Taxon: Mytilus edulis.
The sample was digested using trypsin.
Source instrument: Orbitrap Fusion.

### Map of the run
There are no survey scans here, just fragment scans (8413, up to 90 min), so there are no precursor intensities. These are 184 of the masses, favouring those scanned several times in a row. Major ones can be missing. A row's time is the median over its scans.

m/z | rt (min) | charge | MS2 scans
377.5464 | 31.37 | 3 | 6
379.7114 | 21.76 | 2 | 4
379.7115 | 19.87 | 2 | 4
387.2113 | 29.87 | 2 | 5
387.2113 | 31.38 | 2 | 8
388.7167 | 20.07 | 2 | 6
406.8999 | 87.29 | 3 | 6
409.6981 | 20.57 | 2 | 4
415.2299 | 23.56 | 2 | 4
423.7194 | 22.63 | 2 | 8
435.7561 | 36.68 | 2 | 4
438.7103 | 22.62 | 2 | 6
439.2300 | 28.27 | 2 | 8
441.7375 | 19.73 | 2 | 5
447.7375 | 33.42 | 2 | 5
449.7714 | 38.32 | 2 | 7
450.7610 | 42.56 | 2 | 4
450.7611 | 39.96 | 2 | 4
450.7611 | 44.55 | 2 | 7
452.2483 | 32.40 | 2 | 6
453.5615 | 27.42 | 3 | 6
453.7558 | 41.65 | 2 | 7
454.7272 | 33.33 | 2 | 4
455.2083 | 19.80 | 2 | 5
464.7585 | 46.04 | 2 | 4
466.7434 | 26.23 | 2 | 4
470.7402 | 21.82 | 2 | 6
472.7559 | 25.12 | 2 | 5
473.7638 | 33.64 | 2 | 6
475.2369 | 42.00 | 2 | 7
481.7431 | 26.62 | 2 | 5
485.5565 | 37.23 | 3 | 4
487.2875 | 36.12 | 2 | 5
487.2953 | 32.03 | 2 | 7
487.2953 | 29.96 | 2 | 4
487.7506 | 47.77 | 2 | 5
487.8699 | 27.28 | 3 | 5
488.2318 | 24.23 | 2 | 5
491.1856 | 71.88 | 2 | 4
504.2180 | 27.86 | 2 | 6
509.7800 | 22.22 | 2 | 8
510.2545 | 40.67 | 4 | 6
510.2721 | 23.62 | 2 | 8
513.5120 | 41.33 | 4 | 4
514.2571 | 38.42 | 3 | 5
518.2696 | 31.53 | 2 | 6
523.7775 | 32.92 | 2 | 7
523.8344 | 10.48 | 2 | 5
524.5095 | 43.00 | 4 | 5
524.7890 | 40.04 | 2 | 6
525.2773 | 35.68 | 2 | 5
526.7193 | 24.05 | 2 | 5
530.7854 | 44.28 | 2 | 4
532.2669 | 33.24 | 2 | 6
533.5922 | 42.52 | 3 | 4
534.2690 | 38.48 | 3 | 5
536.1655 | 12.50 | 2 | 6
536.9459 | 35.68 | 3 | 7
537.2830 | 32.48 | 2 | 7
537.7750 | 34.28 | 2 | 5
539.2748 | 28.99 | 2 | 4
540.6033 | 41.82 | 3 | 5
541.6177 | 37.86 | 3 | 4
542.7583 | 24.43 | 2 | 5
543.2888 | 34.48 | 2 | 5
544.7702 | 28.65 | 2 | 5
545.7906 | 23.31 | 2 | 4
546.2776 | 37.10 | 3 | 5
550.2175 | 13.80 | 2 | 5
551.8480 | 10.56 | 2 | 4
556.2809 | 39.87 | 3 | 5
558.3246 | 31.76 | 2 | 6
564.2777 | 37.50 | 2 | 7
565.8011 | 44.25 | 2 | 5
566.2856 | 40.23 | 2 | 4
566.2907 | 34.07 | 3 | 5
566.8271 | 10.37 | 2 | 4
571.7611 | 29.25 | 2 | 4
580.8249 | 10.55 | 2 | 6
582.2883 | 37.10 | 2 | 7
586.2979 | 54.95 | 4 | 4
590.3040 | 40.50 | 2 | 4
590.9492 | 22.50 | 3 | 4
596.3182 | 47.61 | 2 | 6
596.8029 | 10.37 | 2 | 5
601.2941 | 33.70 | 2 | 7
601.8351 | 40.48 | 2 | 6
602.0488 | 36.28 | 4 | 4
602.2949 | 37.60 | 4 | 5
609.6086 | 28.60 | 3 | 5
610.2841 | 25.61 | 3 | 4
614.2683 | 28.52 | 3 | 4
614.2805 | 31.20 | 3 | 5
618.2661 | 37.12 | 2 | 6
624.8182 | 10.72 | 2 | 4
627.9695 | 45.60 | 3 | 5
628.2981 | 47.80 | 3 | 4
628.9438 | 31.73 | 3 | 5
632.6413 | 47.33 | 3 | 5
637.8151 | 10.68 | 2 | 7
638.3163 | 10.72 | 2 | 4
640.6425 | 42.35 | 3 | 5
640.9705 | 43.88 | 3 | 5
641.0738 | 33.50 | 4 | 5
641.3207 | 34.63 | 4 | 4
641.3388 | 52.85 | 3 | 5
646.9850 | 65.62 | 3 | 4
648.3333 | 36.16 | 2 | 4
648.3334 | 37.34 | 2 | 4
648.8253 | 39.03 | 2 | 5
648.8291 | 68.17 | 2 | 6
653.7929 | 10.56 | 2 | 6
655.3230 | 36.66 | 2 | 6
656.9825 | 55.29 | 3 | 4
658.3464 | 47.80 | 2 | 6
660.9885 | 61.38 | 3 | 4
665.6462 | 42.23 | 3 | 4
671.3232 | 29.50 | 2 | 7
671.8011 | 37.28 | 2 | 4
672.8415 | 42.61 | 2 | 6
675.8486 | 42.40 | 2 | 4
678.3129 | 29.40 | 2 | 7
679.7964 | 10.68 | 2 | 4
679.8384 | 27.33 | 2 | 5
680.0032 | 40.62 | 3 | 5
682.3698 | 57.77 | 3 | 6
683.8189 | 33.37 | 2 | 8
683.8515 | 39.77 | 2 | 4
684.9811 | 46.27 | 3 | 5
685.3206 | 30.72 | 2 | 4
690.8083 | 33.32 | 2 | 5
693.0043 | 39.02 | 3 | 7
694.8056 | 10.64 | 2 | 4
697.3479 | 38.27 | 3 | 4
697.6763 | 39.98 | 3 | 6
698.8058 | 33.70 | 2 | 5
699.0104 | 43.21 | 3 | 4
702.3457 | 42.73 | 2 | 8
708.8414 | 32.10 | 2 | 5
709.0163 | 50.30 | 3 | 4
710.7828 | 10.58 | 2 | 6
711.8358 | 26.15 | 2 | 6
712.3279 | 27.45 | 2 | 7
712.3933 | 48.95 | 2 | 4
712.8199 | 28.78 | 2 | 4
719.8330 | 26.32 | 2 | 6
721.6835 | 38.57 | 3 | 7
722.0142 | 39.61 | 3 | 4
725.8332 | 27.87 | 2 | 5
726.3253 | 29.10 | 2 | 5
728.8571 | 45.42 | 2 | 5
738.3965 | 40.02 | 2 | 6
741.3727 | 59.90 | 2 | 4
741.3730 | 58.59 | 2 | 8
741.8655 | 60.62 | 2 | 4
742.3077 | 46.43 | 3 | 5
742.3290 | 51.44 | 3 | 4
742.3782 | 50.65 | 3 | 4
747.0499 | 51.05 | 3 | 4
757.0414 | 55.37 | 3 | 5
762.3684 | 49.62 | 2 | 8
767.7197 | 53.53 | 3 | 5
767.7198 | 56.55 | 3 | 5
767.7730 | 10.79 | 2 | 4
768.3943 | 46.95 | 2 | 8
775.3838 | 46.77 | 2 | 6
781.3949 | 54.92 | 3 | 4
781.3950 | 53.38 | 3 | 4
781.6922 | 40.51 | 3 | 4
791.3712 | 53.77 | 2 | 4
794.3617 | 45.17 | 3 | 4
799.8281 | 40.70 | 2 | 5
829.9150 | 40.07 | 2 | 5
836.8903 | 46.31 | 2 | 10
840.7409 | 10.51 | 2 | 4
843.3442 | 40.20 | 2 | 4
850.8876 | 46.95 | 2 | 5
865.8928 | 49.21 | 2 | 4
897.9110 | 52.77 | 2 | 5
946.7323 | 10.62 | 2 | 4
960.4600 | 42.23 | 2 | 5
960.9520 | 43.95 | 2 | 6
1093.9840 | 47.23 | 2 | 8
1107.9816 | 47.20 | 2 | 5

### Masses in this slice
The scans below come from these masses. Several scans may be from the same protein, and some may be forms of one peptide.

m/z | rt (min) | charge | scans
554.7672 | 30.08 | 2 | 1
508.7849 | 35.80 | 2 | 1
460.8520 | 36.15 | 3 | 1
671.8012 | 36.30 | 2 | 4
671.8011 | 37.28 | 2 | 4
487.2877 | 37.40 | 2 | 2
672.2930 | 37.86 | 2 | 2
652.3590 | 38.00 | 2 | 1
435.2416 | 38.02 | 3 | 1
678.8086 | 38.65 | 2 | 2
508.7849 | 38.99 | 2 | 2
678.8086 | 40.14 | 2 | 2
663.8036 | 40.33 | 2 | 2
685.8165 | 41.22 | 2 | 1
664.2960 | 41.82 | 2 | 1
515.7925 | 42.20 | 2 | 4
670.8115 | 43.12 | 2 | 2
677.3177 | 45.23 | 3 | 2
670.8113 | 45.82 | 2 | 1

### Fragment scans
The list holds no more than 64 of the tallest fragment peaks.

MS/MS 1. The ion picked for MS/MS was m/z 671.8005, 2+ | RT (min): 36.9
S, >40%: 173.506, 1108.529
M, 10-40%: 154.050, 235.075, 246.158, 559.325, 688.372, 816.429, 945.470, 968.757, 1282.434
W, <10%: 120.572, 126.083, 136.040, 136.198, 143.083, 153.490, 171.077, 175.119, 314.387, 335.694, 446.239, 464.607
Plausible peptides:
#1 SM(+15.99)YEQELAEAR (prob. 99%)
Peak assignments: y1 (175.12) | y2 (246.16) | y4 (446.24) | y5 (559.33) | y6 (688.37) | y7 (816.43) | y8 (945.47) | y9 (1108.53) | b2 (235.08) | b2-CH4SO (171.08)

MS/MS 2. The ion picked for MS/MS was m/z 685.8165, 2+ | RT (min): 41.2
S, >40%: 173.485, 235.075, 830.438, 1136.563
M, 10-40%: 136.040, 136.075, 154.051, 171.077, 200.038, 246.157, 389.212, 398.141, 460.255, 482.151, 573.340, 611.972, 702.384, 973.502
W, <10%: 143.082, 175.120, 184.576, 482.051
Against scan 1, this peptide measures about 28.03 Da heavier. Recurring here: that scan's b2, y1 and y2. Shifted by that mass: that scan's y8 to 973.50, y9 to 1136.56.
Plausible peptides:
#1 SM(+15.99)YE(+14.02)QELAE(+14.02)AR (prob. 90%)
Peak assignments: y1 (175.12) | y2 (246.16) | y3 (389.21) | y4 (460.26) | y5 (573.34) | y6 (702.38) | y7 (830.44) | y8 (973.50) | y9 (1136.56) | b2 (235.08) | b3 (398.14) | b2-CH4SO (171.08) | immonium Y (136.08)

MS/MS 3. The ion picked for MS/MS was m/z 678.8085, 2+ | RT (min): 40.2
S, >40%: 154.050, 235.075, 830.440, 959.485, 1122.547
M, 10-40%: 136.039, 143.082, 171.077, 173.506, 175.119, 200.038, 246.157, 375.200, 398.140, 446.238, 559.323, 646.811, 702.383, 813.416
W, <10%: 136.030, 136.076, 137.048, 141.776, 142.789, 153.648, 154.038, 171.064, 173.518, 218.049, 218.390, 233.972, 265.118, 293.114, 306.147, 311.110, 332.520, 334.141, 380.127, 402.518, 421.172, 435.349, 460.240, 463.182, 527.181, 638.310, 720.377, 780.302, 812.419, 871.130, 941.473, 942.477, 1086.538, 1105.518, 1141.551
Against scan 2, the neutral mass is about 14.02 Da lighter. Recurring here: that scan's b2, b3, y1, y2, y6 and y7. Shifted by that mass: scan 2's y3 to 375.20, y4 to 446.24, y5 to 559.32, y8 to 959.49, y9 to 1122.55.
Plausible peptides:
#1 SM(+15.99)YEQE(+14.02)LAEAR (prob. 90%)
Peak assignments: y1 (175.12) | y2 (246.16) | y3 (375.20) | y4 (446.24) | y5 (559.32) | y6 (702.38) | y7 (830.44) | y8 (959.49) | y9 (1122.55) | b2 (235.08) | b3 (398.14) | b4 (527.18) | y7-NH3 (813.42) | y8-H2O (941.47) | y9-NH3 (1105.52) | b2-CH4SO (171.08) | b3-CH4SO (334.14) | b3-H2O (380.13) | b4-CH4SO (463.18) | p-CH4SO 2+ (646.81) | YE-CO internal (265.12) | YE internal (293.11) | YEQ internal (421.17) | immonium Y (136.08) | y8-H2O isotope (942.48)

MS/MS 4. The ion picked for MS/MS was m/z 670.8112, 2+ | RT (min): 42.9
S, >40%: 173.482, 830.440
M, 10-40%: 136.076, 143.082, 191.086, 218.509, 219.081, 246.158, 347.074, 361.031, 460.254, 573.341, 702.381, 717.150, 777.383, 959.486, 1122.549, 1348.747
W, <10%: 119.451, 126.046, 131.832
Against scan 3, this peptide measures about 15.99 Da lighter. Shared peaks include scan 3's y2, y6, y7, y8 and y9. Shifted by that mass: scan 3's b2 to 219.08.
Plausible peptides:
#1 SMYEQELAE(+14.02)AR (prob. 85%)
Peak assignments: y2 (246.16) | y4 (460.25) | y5 (573.34) | y6 (702.38) | y7 (830.44) | y8 (959.49) | y9 (1122.55) | b2 (219.08) | a2 (191.09) | immonium Y (136.08)

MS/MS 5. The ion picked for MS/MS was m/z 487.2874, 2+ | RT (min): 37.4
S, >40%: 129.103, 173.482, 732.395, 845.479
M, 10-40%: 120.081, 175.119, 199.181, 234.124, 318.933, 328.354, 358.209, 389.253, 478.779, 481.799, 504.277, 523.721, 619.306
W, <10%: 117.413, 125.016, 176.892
Plausible peptides:
#1 KLIDDLTR (prob. 99%)
Peak assignments: y1 (175.12) | y3 (389.25) | y4 (504.28) | y5 (619.31) | y6 (732.40) | y7 (845.48) | p-NH3 2+ (478.78)

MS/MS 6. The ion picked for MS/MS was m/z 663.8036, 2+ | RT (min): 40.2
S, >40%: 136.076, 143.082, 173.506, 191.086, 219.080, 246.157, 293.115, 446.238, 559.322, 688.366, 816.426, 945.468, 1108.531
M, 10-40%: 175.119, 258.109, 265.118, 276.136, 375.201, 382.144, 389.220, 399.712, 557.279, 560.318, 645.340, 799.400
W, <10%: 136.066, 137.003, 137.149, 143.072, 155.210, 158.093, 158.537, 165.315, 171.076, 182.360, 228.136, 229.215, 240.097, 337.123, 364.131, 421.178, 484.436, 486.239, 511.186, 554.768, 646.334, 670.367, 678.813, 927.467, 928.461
Compared with scan 4, this peptide measures about 14.02 Da lighter. Recurring here: scan 4's b2 and y2. Moved by the same mass: that scan's y4 to 446.24, y5 to 559.32, y6 to 688.37, y7 to 816.43, y8 to 945.47.
Plausible peptides:
#1 SMYEQELAEAR (prob. 99%)
Peak assignments: y1 (175.12) | y2 (246.16) | y3 (375.20) | y4 (446.24) | y5 (559.32) | y6 (688.37) | y7 (816.43) | y8 (945.47) | y9 (1108.53) | y9 2+ (554.77) | b2 (219.08) | b3 (382.14) | b4 (511.19) | y1-NH3 (158.09) | y7-NH3 (799.40) | y7-H2O 2+ (399.71) | y8-H2O (927.47) | b3-H2O (364.13) | a2 (191.09) | EQ-H2O internal (240.10) | EQ internal (258.11) | YE-CO internal (265.12) | YE internal (293.12) | immonium Y (136.08)

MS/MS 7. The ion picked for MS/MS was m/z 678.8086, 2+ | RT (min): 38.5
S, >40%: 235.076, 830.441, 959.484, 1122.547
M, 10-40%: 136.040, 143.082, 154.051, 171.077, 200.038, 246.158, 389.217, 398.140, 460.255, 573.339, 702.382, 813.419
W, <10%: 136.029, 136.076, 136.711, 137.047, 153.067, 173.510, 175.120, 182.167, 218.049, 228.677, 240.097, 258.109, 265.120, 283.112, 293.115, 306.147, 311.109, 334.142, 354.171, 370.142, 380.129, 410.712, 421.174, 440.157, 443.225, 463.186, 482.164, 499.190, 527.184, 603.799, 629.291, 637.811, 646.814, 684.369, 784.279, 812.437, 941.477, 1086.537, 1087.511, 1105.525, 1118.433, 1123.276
The same precursor as scan 3, but 2 min earlier. A modification may sit on another residue here, which would move the fragments between the two sites. The peaks in common include that scan's b3, b4, y1, y2, y6, y7, y8 and y9.
Plausible peptides:
#1 SM(+15.99)YEQELAE(+14.02)AR (prob. 90%)
Peak assignments: y1 (175.12) | y2 (246.16) | y3 (389.22) | y4 (460.26) | y5 (573.34) | y6 (702.38) | y7 (830.44) | y8 (959.48) | y9 (1122.55) | b2 (235.08) | b3 (398.14) | b4 (527.18) | b6 (784.28) | y4-NH3 (443.23) | y6-H2O (684.37) | y7-H2O (812.44) | y7-NH3 (813.42) | y8-H2O (941.48) | y9-NH3 (1105.53) | b2-CH4SO (171.08) | b3-CH4SO (334.14) | b3-H2O (380.13) | b4-CH4SO (463.19) | a3 (370.14) | a4 (499.19) | p-CH4SO 2+ (646.81) | EQ internal (258.11) | YE-CO internal (265.12) | M(+15.99)Y-CO internal (283.11) | YE internal (293.12) | M(+15.99)Y internal (311.11) | YEQ internal (421.17) | immonium Y (136.08)

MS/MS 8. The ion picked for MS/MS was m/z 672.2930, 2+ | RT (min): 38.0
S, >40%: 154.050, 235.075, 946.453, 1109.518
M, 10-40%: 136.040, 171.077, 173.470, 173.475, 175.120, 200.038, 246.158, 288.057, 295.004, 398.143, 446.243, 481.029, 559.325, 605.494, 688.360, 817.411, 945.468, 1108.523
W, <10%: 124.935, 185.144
Relative to scan 1, the neutral mass is about 0.98 Da heavier. Recurring here: scan 1's b2, y1, y2, y4, y5 and y6. Moved by the same mass: scan 1's y7 to 817.41, y8 to 946.45, y9 to 1109.52.
Plausible peptides:
#1 SM(+15.99)YEQ(+0.98)ELAEAR (prob. 99%)
Peak assignments: y1 (175.12) | y2 (246.16) | y4 (446.24) | y5 (559.33) | y6 (688.36) | y7 (817.41) | y8 (946.45) | y9 (1109.52) | b2 (235.08) | b3 (398.14) | b2-CH4SO (171.08)

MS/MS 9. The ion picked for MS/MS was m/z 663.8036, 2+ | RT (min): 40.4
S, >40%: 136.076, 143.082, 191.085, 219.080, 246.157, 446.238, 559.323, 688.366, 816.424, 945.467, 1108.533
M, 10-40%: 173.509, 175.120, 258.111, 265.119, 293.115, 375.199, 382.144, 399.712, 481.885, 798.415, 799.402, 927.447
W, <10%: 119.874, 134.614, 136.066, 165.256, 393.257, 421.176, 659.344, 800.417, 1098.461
Same precursor as scan 6 and at about the same time. The peaks in common include scan 6's y2, y3, y4, y5, y6, y7, y8 and y9.
Plausible peptides:
#1 SMYEQELAEAR (prob. 99%)
Peak assignments: y1 (175.12) | y2 (246.16) | y3 (375.20) | y4 (446.24) | y5 (559.32) | y6 (688.37) | y7 (816.42) | y8 (945.47) | y9 (1108.53) | b2 (219.08) | b3 (382.14) | y7-H2O (798.42) | y7-NH3 (799.40) | y7-H2O 2+ (399.71) | y8-H2O (927.45) | a2 (191.09) | EQ internal (258.11) | YE-CO internal (265.12) | YE internal (293.12) | YEQ internal (421.18) | immonium Y (136.08)

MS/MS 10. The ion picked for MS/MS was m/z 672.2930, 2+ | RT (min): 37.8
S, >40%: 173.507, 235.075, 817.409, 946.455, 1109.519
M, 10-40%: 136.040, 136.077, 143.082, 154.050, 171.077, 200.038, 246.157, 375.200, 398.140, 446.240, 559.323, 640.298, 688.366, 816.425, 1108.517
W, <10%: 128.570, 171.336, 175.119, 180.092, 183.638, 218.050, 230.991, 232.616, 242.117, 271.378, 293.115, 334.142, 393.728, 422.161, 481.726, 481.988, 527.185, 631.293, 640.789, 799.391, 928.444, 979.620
The same precursor as scan 8 and at about the same time. Shared peaks include scan 8's y1, y2, y4, y5, y6, y7, y8 and y9.
Plausible peptides:
#1 SM(+15.99)YEQ(+0.98)ELAEAR (prob. 99%)
Peak assignments: y1 (175.12) | y2 (246.16) | y3 (375.20) | y4 (446.24) | y5 (559.32) | y6 (688.37) | y7 (817.41) | y8 (946.46) | y9 (1109.52) | b2 (235.08) | b3 (398.14) | b4 (527.19) | y7-H2O (799.39) | y8-H2O (928.44) | b2-CH4SO (171.08) | b3-CH4SO (334.14) | p-CH4SO 2+ (640.30) | YE internal (293.12) | YEQ(+0.98) internal (422.16) | immonium Y (136.08)

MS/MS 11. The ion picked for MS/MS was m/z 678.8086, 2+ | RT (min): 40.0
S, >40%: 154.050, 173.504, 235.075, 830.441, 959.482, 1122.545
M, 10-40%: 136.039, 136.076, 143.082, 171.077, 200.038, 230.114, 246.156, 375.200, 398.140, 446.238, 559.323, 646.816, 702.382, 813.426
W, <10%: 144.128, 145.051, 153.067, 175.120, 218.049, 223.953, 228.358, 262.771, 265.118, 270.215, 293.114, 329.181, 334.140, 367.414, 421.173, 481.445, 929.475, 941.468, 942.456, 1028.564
Same precursor as scan 7. A modification may sit on another residue here, which would move the fragments between the two sites. The peaks in common include that scan's b2, b3, y1, y2, y6, y7, y8 and y9.
Plausible peptides:
#1 SM(+15.99)YEQE(+14.02)LAEAR (prob. 90%)
Peak assignments: y1 (175.12) | y2 (246.16) | y3 (375.20) | y4 (446.24) | y5 (559.32) | y6 (702.38) | y7 (830.44) | y8 (959.48) | y9 (1122.55) | b2 (235.08) | b3 (398.14) | y8-H2O (941.47) | y8-NH3 (942.46) | b2-CH4SO (171.08) | b3-CH4SO (334.14) | p-CH4SO 2+ (646.82) | YE-CO internal (265.12) | YE internal (293.11) | YEQ internal (421.17) | immonium Y (136.08)

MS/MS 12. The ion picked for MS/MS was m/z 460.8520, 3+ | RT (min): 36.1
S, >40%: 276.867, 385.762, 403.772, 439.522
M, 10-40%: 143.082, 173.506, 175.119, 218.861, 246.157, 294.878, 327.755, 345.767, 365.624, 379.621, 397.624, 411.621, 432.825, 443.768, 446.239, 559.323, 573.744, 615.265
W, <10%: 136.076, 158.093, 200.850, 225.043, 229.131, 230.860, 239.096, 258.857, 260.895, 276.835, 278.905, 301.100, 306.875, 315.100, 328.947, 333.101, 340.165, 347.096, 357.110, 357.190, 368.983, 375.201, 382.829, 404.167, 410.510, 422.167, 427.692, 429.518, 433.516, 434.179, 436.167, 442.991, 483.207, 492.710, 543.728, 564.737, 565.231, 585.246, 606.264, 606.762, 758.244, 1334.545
Against scan 1, the neutral mass is about 37.95 Da heavier. Shared peaks include that scan's y1, y2, y4 and y5.
Plausible peptides:
#1 SM(+15.99)YEQELAEAR with a calcium ion in place of two protons (+37.947 Da); the site is not settled (prob. 90%)
Peak assignments: y1 (175.12) | y2 (246.16) | y3 (375.20) | y4 (446.24) | y5 (559.32) | y9 2+ (573.74) | y9 3+ (382.83) | y1-NH3 (158.09) | y2-NH3 (229.13) | y3-H2O (357.19) | y8-H2O 2+ (483.21) | y9-H2O 2+ (564.74) | y9-NH3 2+ (565.23) | p-CH4SO 3+ (439.52) | immonium Y (136.08)

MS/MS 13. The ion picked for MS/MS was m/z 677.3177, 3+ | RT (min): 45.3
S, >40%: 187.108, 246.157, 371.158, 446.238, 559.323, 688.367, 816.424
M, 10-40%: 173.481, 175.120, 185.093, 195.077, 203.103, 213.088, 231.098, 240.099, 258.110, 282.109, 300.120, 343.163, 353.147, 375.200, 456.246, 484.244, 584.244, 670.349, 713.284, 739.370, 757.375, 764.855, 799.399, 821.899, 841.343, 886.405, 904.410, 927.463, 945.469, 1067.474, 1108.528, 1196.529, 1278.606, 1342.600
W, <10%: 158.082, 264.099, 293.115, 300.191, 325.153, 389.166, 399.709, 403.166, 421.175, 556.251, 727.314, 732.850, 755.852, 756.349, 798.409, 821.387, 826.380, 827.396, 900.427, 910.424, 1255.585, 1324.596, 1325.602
Relative to scan 1, the neutral mass is about 687.34 Da heavier. The peaks in common include scan 1's y1, y2, y4, y5, y6, y7, y8 and y9.
Plausible peptides:
#1 ETSAIK(+58.01)SM(+15.99)YEQELAEAR (prob. 75%)
Peak assignments: y1 (175.12) | y2 (246.16) | y3 (375.20) | y4 (446.24) | y5 (559.32) | y6 (688.37) | y7 (816.42) | y8 (945.47) | y9 (1108.53) | y12 2+ (764.86) | y15 2+ (900.43) | b2 (231.10) | b4 (389.17) | b11 (1342.60) | y7-H2O (798.41) | y7-NH3 (799.40) | y7-H2O 2+ (399.71) | y8-H2O (927.46) | y11-CH4SO (1278.61) | y12-CH4SO 2+ (732.85) | y12-H2O 2+ (755.85) | y12-NH3 2+ (756.35) | b2-H2O (213.09) | b3-H2O (300.12) | b4-H2O (371.16) | b5-H2O (484.24) | b6-H2O (670.35) | b7-H2O (757.38) | b8-H2O (904.41) | b9-H2O (1067.47) | b10-H2O (1196.53) | b12-H2O 2+ (727.31) | a2 (203.10) | EQ-H2O internal (240.10) | EQ internal (258.11) | YE internal (293.12) | IK(+58.01) internal (300.19) | K(+58.01)SM(+15.99)-H2O internal (403.17) | K(+58.01)SM(+15.99) internal (421.18) | K(+58.01)SM(+15.99)Y internal (584.24)

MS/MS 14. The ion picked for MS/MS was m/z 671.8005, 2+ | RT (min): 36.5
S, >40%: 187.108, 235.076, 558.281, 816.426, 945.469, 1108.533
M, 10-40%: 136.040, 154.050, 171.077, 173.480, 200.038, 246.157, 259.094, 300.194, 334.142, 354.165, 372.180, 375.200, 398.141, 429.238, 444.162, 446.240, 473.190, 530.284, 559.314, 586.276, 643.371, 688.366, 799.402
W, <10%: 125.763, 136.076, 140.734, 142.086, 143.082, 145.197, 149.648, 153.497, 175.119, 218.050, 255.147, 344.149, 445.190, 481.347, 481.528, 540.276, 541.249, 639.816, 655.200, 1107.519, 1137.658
Same precursor as scan 1 and at about the same time. Recurring here: scan 1's b2, y1, y2, y4, y6, y7, y8 and y9.
Plausible peptides:
#1 SM(+15.99)YEQELAEAR (prob. 99%)
Peak assignments: y1 (175.12) | y2 (246.16) | y3 (375.20) | y4 (446.24) | y6 (688.37) | y7 (816.43) | y8 (945.47) | y9 (1108.53) | b2 (235.08) | b3 (398.14) | y7-NH3 (799.40) | b2-CH4SO (171.08) | b3-CH4SO (334.14) | immonium Y (136.08)

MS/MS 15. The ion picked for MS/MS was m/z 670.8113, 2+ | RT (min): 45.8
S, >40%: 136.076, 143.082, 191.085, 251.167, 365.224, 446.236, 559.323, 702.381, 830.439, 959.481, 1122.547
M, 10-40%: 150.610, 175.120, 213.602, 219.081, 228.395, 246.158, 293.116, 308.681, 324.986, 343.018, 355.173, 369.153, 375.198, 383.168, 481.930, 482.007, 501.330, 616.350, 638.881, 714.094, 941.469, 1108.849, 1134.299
Same precursor as scan 4, but 3 min later. A modification may sit on another residue here, which would move the fragments between the two sites. Shared peaks include that scan's b2, y2, y6, y7, y8 and y9.
Plausible peptides:
#1 SMYEQE(+14.02)LAEAR (prob. 90%)
Peak assignments: y1 (175.12) | y2 (246.16) | y3 (375.20) | y4 (446.24) | y5 (559.32) | y6 (702.38) | y7 (830.44) | y8 (959.48) | y9 (1122.55) | b2 (219.08) | y8-H2O (941.47) | a2 (191.09) | YE internal (293.12) | immonium Y (136.08)

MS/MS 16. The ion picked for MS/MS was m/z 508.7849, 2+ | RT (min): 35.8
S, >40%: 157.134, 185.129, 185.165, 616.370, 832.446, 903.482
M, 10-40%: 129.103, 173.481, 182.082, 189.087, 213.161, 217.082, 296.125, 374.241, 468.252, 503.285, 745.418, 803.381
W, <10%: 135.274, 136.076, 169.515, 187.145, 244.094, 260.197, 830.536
Plausible peptides:
#1 LASELENLK (prob. 99%)
Peak assignments: y2 (260.20) | y3 (374.24) | y4 (503.29) | y5 (616.37) | y6 (745.42) | y7 (832.45) | y8 (903.48) | b2 (185.13) | y1-H2O (129.10) | a2 (157.13) | SE-CO internal (189.09) | SE internal (217.08) | EN internal (244.09)

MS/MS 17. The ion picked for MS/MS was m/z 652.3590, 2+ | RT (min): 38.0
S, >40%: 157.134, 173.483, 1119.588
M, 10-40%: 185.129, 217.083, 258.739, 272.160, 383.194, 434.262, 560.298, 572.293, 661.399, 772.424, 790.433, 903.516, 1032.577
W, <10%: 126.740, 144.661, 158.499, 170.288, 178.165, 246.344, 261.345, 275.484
Compared with scan 16, this peptide measures about 287.15 Da heavier. Shared peaks include that scan's b2. Moved by the same mass: that scan's y3 to 661.40 (y5 here), y4 to 790.43 (y6 here), y5 to 903.52 (y7 here), y6 to 1032.58 (y8 here), y7 to 1119.59 (y9 here).
Plausible peptides:
#1 LASELENLK(+58.01)TK (prob. 70%)
Peak assignments: y3 (434.26) | y5 (661.40) | y6 (790.43) | y7 (903.52) | y8 (1032.58) | y9 (1119.59) | y9 2+ (560.30) | b2 (185.13) | b3 (272.16) | y6-H2O (772.42) | b4-H2O (383.19) | a2 (157.13) | SE internal (217.08)

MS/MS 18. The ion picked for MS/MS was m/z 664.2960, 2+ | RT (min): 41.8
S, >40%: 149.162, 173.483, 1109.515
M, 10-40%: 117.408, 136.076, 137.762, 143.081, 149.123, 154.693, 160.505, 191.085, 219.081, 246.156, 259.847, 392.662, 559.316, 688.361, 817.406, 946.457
Relative to scan 6, the neutral mass is about 0.98 Da heavier. Shared peaks include that scan's b2, y2, y5 and y6. Moved by the same mass: scan 6's y7 to 817.41, y8 to 946.46, y9 to 1109.52.
Plausible peptides:
#1 SMYEQ(+0.98)ELAEAR (prob. 99%)
Peak assignments: y2 (246.16) | y5 (559.32) | y6 (688.36) | y7 (817.41) | y8 (946.46) | y9 (1109.52) | b2 (219.08) | a2 (191.09) | immonium Y (136.08)

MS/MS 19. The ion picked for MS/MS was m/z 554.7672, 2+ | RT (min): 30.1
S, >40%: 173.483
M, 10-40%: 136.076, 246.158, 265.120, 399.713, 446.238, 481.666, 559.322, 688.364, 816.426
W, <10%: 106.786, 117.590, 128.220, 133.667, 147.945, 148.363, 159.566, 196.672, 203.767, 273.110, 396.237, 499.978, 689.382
Relative to scan 6, the neutral mass is about 218.07 Da lighter. Recurring here: scan 6's y2, y4, y5, y6 and y7.
Plausible peptides:
#1 YEQELAEAR (prob. 99%)
Peak assignments: y2 (246.16) | y4 (446.24) | y5 (559.32) | y6 (688.36) | y7 (816.43) | y7-H2O 2+ (399.71) | a2 (265.12) | immonium Y (136.08)

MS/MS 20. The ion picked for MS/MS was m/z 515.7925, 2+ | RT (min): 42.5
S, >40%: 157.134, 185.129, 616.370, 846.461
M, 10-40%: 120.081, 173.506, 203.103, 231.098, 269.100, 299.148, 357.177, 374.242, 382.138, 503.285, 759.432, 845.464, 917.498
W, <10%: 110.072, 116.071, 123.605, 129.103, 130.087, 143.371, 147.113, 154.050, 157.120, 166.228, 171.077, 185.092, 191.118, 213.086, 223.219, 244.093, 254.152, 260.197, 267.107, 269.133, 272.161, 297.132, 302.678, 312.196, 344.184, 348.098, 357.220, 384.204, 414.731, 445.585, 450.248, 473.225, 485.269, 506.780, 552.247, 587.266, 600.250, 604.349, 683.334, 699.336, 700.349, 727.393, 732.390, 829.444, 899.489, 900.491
Against scan 16, the neutral mass is about 14.02 Da heavier. The peaks in common include scan 16's b2, y2, y3, y4 and y5. Moved by the same mass: that scan's y6 to 759.43, y7 to 846.46, y8 to 917.50.
Plausible peptides:
#1 LASE(+14.02)LENLK (prob. 90%)
Peak assignments: y1 (147.11) | y2 (260.20) | y3 (374.24) | y4 (503.29) | y5 (616.37) | y6 (759.43) | y7 (846.46) | y8 (917.50) | b2 (185.13) | b3 (272.16) | y1-H2O (129.10) | y1-NH3 (130.09) | y4-H2O (485.27) | y7-H2O 2+ (414.73) | y8-H2O (899.49) | y8-H2O 2+ (450.25) | b3-H2O (254.15) | a2 (157.13) | SE(+14.02)-CO internal (203.10) | SE(+14.02)-H2O internal (213.09) | SE(+14.02) internal (231.10) | EN internal (244.09) | SE(+14.02)L internal (344.18) | LEN internal (357.18) | SE(+14.02)LE internal (473.23) | y8-H2O isotope (900.49)

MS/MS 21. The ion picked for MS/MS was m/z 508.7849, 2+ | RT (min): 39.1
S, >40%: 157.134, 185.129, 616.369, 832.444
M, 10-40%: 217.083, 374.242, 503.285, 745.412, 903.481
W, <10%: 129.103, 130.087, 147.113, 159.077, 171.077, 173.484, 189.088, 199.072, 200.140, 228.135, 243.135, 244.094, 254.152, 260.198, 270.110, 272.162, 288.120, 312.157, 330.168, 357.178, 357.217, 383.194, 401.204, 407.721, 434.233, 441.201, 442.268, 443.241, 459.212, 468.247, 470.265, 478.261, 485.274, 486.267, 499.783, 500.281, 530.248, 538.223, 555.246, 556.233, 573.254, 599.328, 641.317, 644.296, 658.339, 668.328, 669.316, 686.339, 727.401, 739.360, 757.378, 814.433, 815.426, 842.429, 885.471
Same precursor as scan 16, but 3 min later. Shared peaks include scan 16's b2, y2, y3, y4, y5, y6, y7 and y8.
Plausible peptides:
#1 LASELENLK (prob. 99%)
Peak assignments: y1 (147.11) | y2 (260.20) | y3 (374.24) | y4 (503.29) | y5 (616.37) | y6 (745.41) | y7 (832.44) | y8 (903.48) | b2 (185.13) | b3 (272.16) | b4 (401.20) | b7 (757.38) | y1-H2O (129.10) | y1-NH3 (130.09) | y3-NH3 (357.22) | y4-H2O (485.27) | y6-H2O (727.40) | y7-H2O (814.43) | y7-H2O 2+ (407.72) | y8-H2O (885.47) | y8-H2O 2+ (443.24) | b3-H2O (254.15) | b4-H2O (383.19) | b7-H2O (739.36) | a2 (157.13) | p-H2O 2+ (499.78) | AS internal (159.08) | SE-CO internal (189.09) | SE-H2O internal (199.07) | NL-CO internal (200.14) | SE internal (217.08) | NL internal (228.14) | EL internal (243.14) | EN internal (244.09) | ASE-H2O internal (270.11) | ASE internal (288.12) | SEL-H2O internal (312.16) | SEL internal (330.17) | LEN internal (357.18) | SELE internal (459.21) | LENL internal (470.27)

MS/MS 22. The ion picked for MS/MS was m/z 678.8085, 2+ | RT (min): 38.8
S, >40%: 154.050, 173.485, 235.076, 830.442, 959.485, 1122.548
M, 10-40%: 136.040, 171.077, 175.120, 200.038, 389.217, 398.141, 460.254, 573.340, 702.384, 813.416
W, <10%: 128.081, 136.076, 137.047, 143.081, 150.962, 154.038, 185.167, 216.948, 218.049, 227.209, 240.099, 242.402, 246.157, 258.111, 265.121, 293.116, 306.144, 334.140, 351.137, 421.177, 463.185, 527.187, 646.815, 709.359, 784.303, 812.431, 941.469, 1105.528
The same precursor as scan 3. A modification may sit on another residue here, which would move the fragments between the two sites. Recurring here: that scan's b3, b4, y1, y2, y6, y7, y8 and y9.
Plausible peptides:
#1 SM(+15.99)YEQELAE(+14.02)AR (prob. 90%)
Peak assignments: y1 (175.12) | y2 (246.16) | y3 (389.22) | y4 (460.25) | y5 (573.34) | y6 (702.38) | y7 (830.44) | y8 (959.49) | y9 (1122.55) | b2 (235.08) | b3 (398.14) | b4 (527.19) | y7-H2O (812.43) | y7-NH3 (813.42) | y8-H2O (941.47) | y9-NH3 (1105.53) | b2-CH4SO (171.08) | b3-CH4SO (334.14) | b4-CH4SO (463.19) | p-CH4SO 2+ (646.82) | EQ-H2O internal (240.10) | EQ internal (258.11) | YE-CO internal (265.12) | YE internal (293.12) | YEQ internal (421.18) | immonium Y (136.08)

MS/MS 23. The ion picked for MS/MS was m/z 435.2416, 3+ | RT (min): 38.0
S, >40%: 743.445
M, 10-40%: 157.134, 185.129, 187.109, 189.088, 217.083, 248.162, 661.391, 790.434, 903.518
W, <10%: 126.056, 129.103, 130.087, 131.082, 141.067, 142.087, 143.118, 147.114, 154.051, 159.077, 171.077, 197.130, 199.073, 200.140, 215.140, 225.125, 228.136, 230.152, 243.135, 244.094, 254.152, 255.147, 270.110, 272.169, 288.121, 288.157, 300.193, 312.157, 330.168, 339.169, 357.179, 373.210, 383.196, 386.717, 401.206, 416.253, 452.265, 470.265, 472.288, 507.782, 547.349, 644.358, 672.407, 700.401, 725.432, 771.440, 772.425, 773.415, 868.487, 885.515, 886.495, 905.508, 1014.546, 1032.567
Compared with scan 16, this peptide measures about 287.15 Da heavier. Recurring here: that scan's b2. Shifted by that mass: that scan's y2 to 547.35 (y4 here), y3 to 661.39 (y5 here), y4 to 790.43 (y6 here), y5 to 903.52 (y7 here), y6 to 1032.57 (y8 here).
Plausible peptides:
#1 LASELENLK(+58.01)TK (prob. 75%)
Peak assignments: y1 (147.11) | y2 (248.16) | y4 (547.35) | y5 (661.39) | y6 (790.43) | y7 (903.52) | y7 2+ (452.27) | y8 (1032.57) | b2 (185.13) | b4 (401.21) | y1-H2O (129.10) | y1-NH3 (130.09) | y2-H2O (230.15) | y3-H2O (416.25) | y6-H2O (772.43) | y6-NH3 (773.42) | y6-H2O 2+ (386.72) | y7-H2O (885.52) | y7-NH3 (886.50) | y8-H2O (1014.55) | y8-H2O 2+ (507.78) | b3-H2O (254.15) | b4-H2O (383.20) | a2 (157.13) | a4 (373.21) | ASE-H2O internal (270.11) | ASE internal (288.12) | SEL-H2O internal (312.16) | SEL internal (330.17) | LEN-H2O internal (339.17) | LEN internal (357.18) | LENL internal (470.27)

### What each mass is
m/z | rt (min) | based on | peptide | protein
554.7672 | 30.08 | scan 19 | YEQELAEAR | Uncharacterized protein (A0A8S3TQ41)
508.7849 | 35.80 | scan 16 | LASELENLK | Uncharacterized protein (A0A8S3TQ41)
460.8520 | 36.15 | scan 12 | SM(+15.99)YEQELAEAR with a calcium ion in place of two protons (+37.947 Da) (unlocalised) | Uncharacterized protein (A0A8S3TQ41)
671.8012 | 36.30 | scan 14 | SM(+15.99)YEQELAEAR | Uncharacterized protein (A0A8S3TQ41)
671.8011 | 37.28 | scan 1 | SM(+15.99)YEQELAEAR | Uncharacterized protein (A0A8S3TQ41)
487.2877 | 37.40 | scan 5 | KLIDDLTR | Uncharacterized protein (A0A8S3TQ41)
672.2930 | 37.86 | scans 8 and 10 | SM(+15.99)YEQ(+0.98)ELAEAR | Uncharacterized protein (A0A8S3TQ41)
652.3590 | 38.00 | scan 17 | LASELENLK(+58.01)TK (uncertain) | Uncharacterized protein (A0A8S3TQ41), if the peptide is right
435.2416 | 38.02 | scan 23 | LASELENLK(+58.01)TK (uncertain) | Uncharacterized protein (A0A8S3TQ41), if the peptide is right
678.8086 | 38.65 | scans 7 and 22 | SM(+15.99)YEQELAE(+14.02)AR | Uncharacterized protein (A0A8S3TQ41)
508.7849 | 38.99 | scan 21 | LASELENLK | Uncharacterized protein (A0A8S3TQ41)
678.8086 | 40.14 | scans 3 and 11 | SM(+15.99)YEQE(+14.02)LAEAR | Uncharacterized protein (A0A8S3TQ41)
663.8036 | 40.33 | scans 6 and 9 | SMYEQELAEAR | Uncharacterized protein (A0A8S3TQ41)
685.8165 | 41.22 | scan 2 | SM(+15.99)YE(+14.02)QELAE(+14.02)AR | Uncharacterized protein (A0A8S3TQ41)
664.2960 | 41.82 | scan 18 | SMYEQ(+0.98)ELAEAR | Uncharacterized protein (A0A8S3TQ41)
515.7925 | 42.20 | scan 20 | LASE(+14.02)LENLK | Uncharacterized protein (A0A8S3TQ41)
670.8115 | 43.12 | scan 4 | SMYEQELAE(+14.02)AR | Uncharacterized protein (A0A8S3TQ41)
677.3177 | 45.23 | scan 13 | ETSAIK(+58.01)SM(+15.99)YEQELAEAR (uncertain) | Uncharacterized protein (A0A8S3TQ41), if the peptide is right
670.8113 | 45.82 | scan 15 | SMYEQE(+14.02)LAEAR | Uncharacterized protein (A0A8S3TQ41)

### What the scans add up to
- Scans 1, 2, 3, 4, 5, 6, 7, 8, 9, 10, 11, 12, 14, 15, 16, 18, 19, 20, 21 and 22: 4 peptides of Uncharacterized protein (MEDL_48358, A0A8S3TQ41). These scans cover residues 135-143 and 155-173 of its 1320 residues. Scans 13, 17 and 23 may belong here too.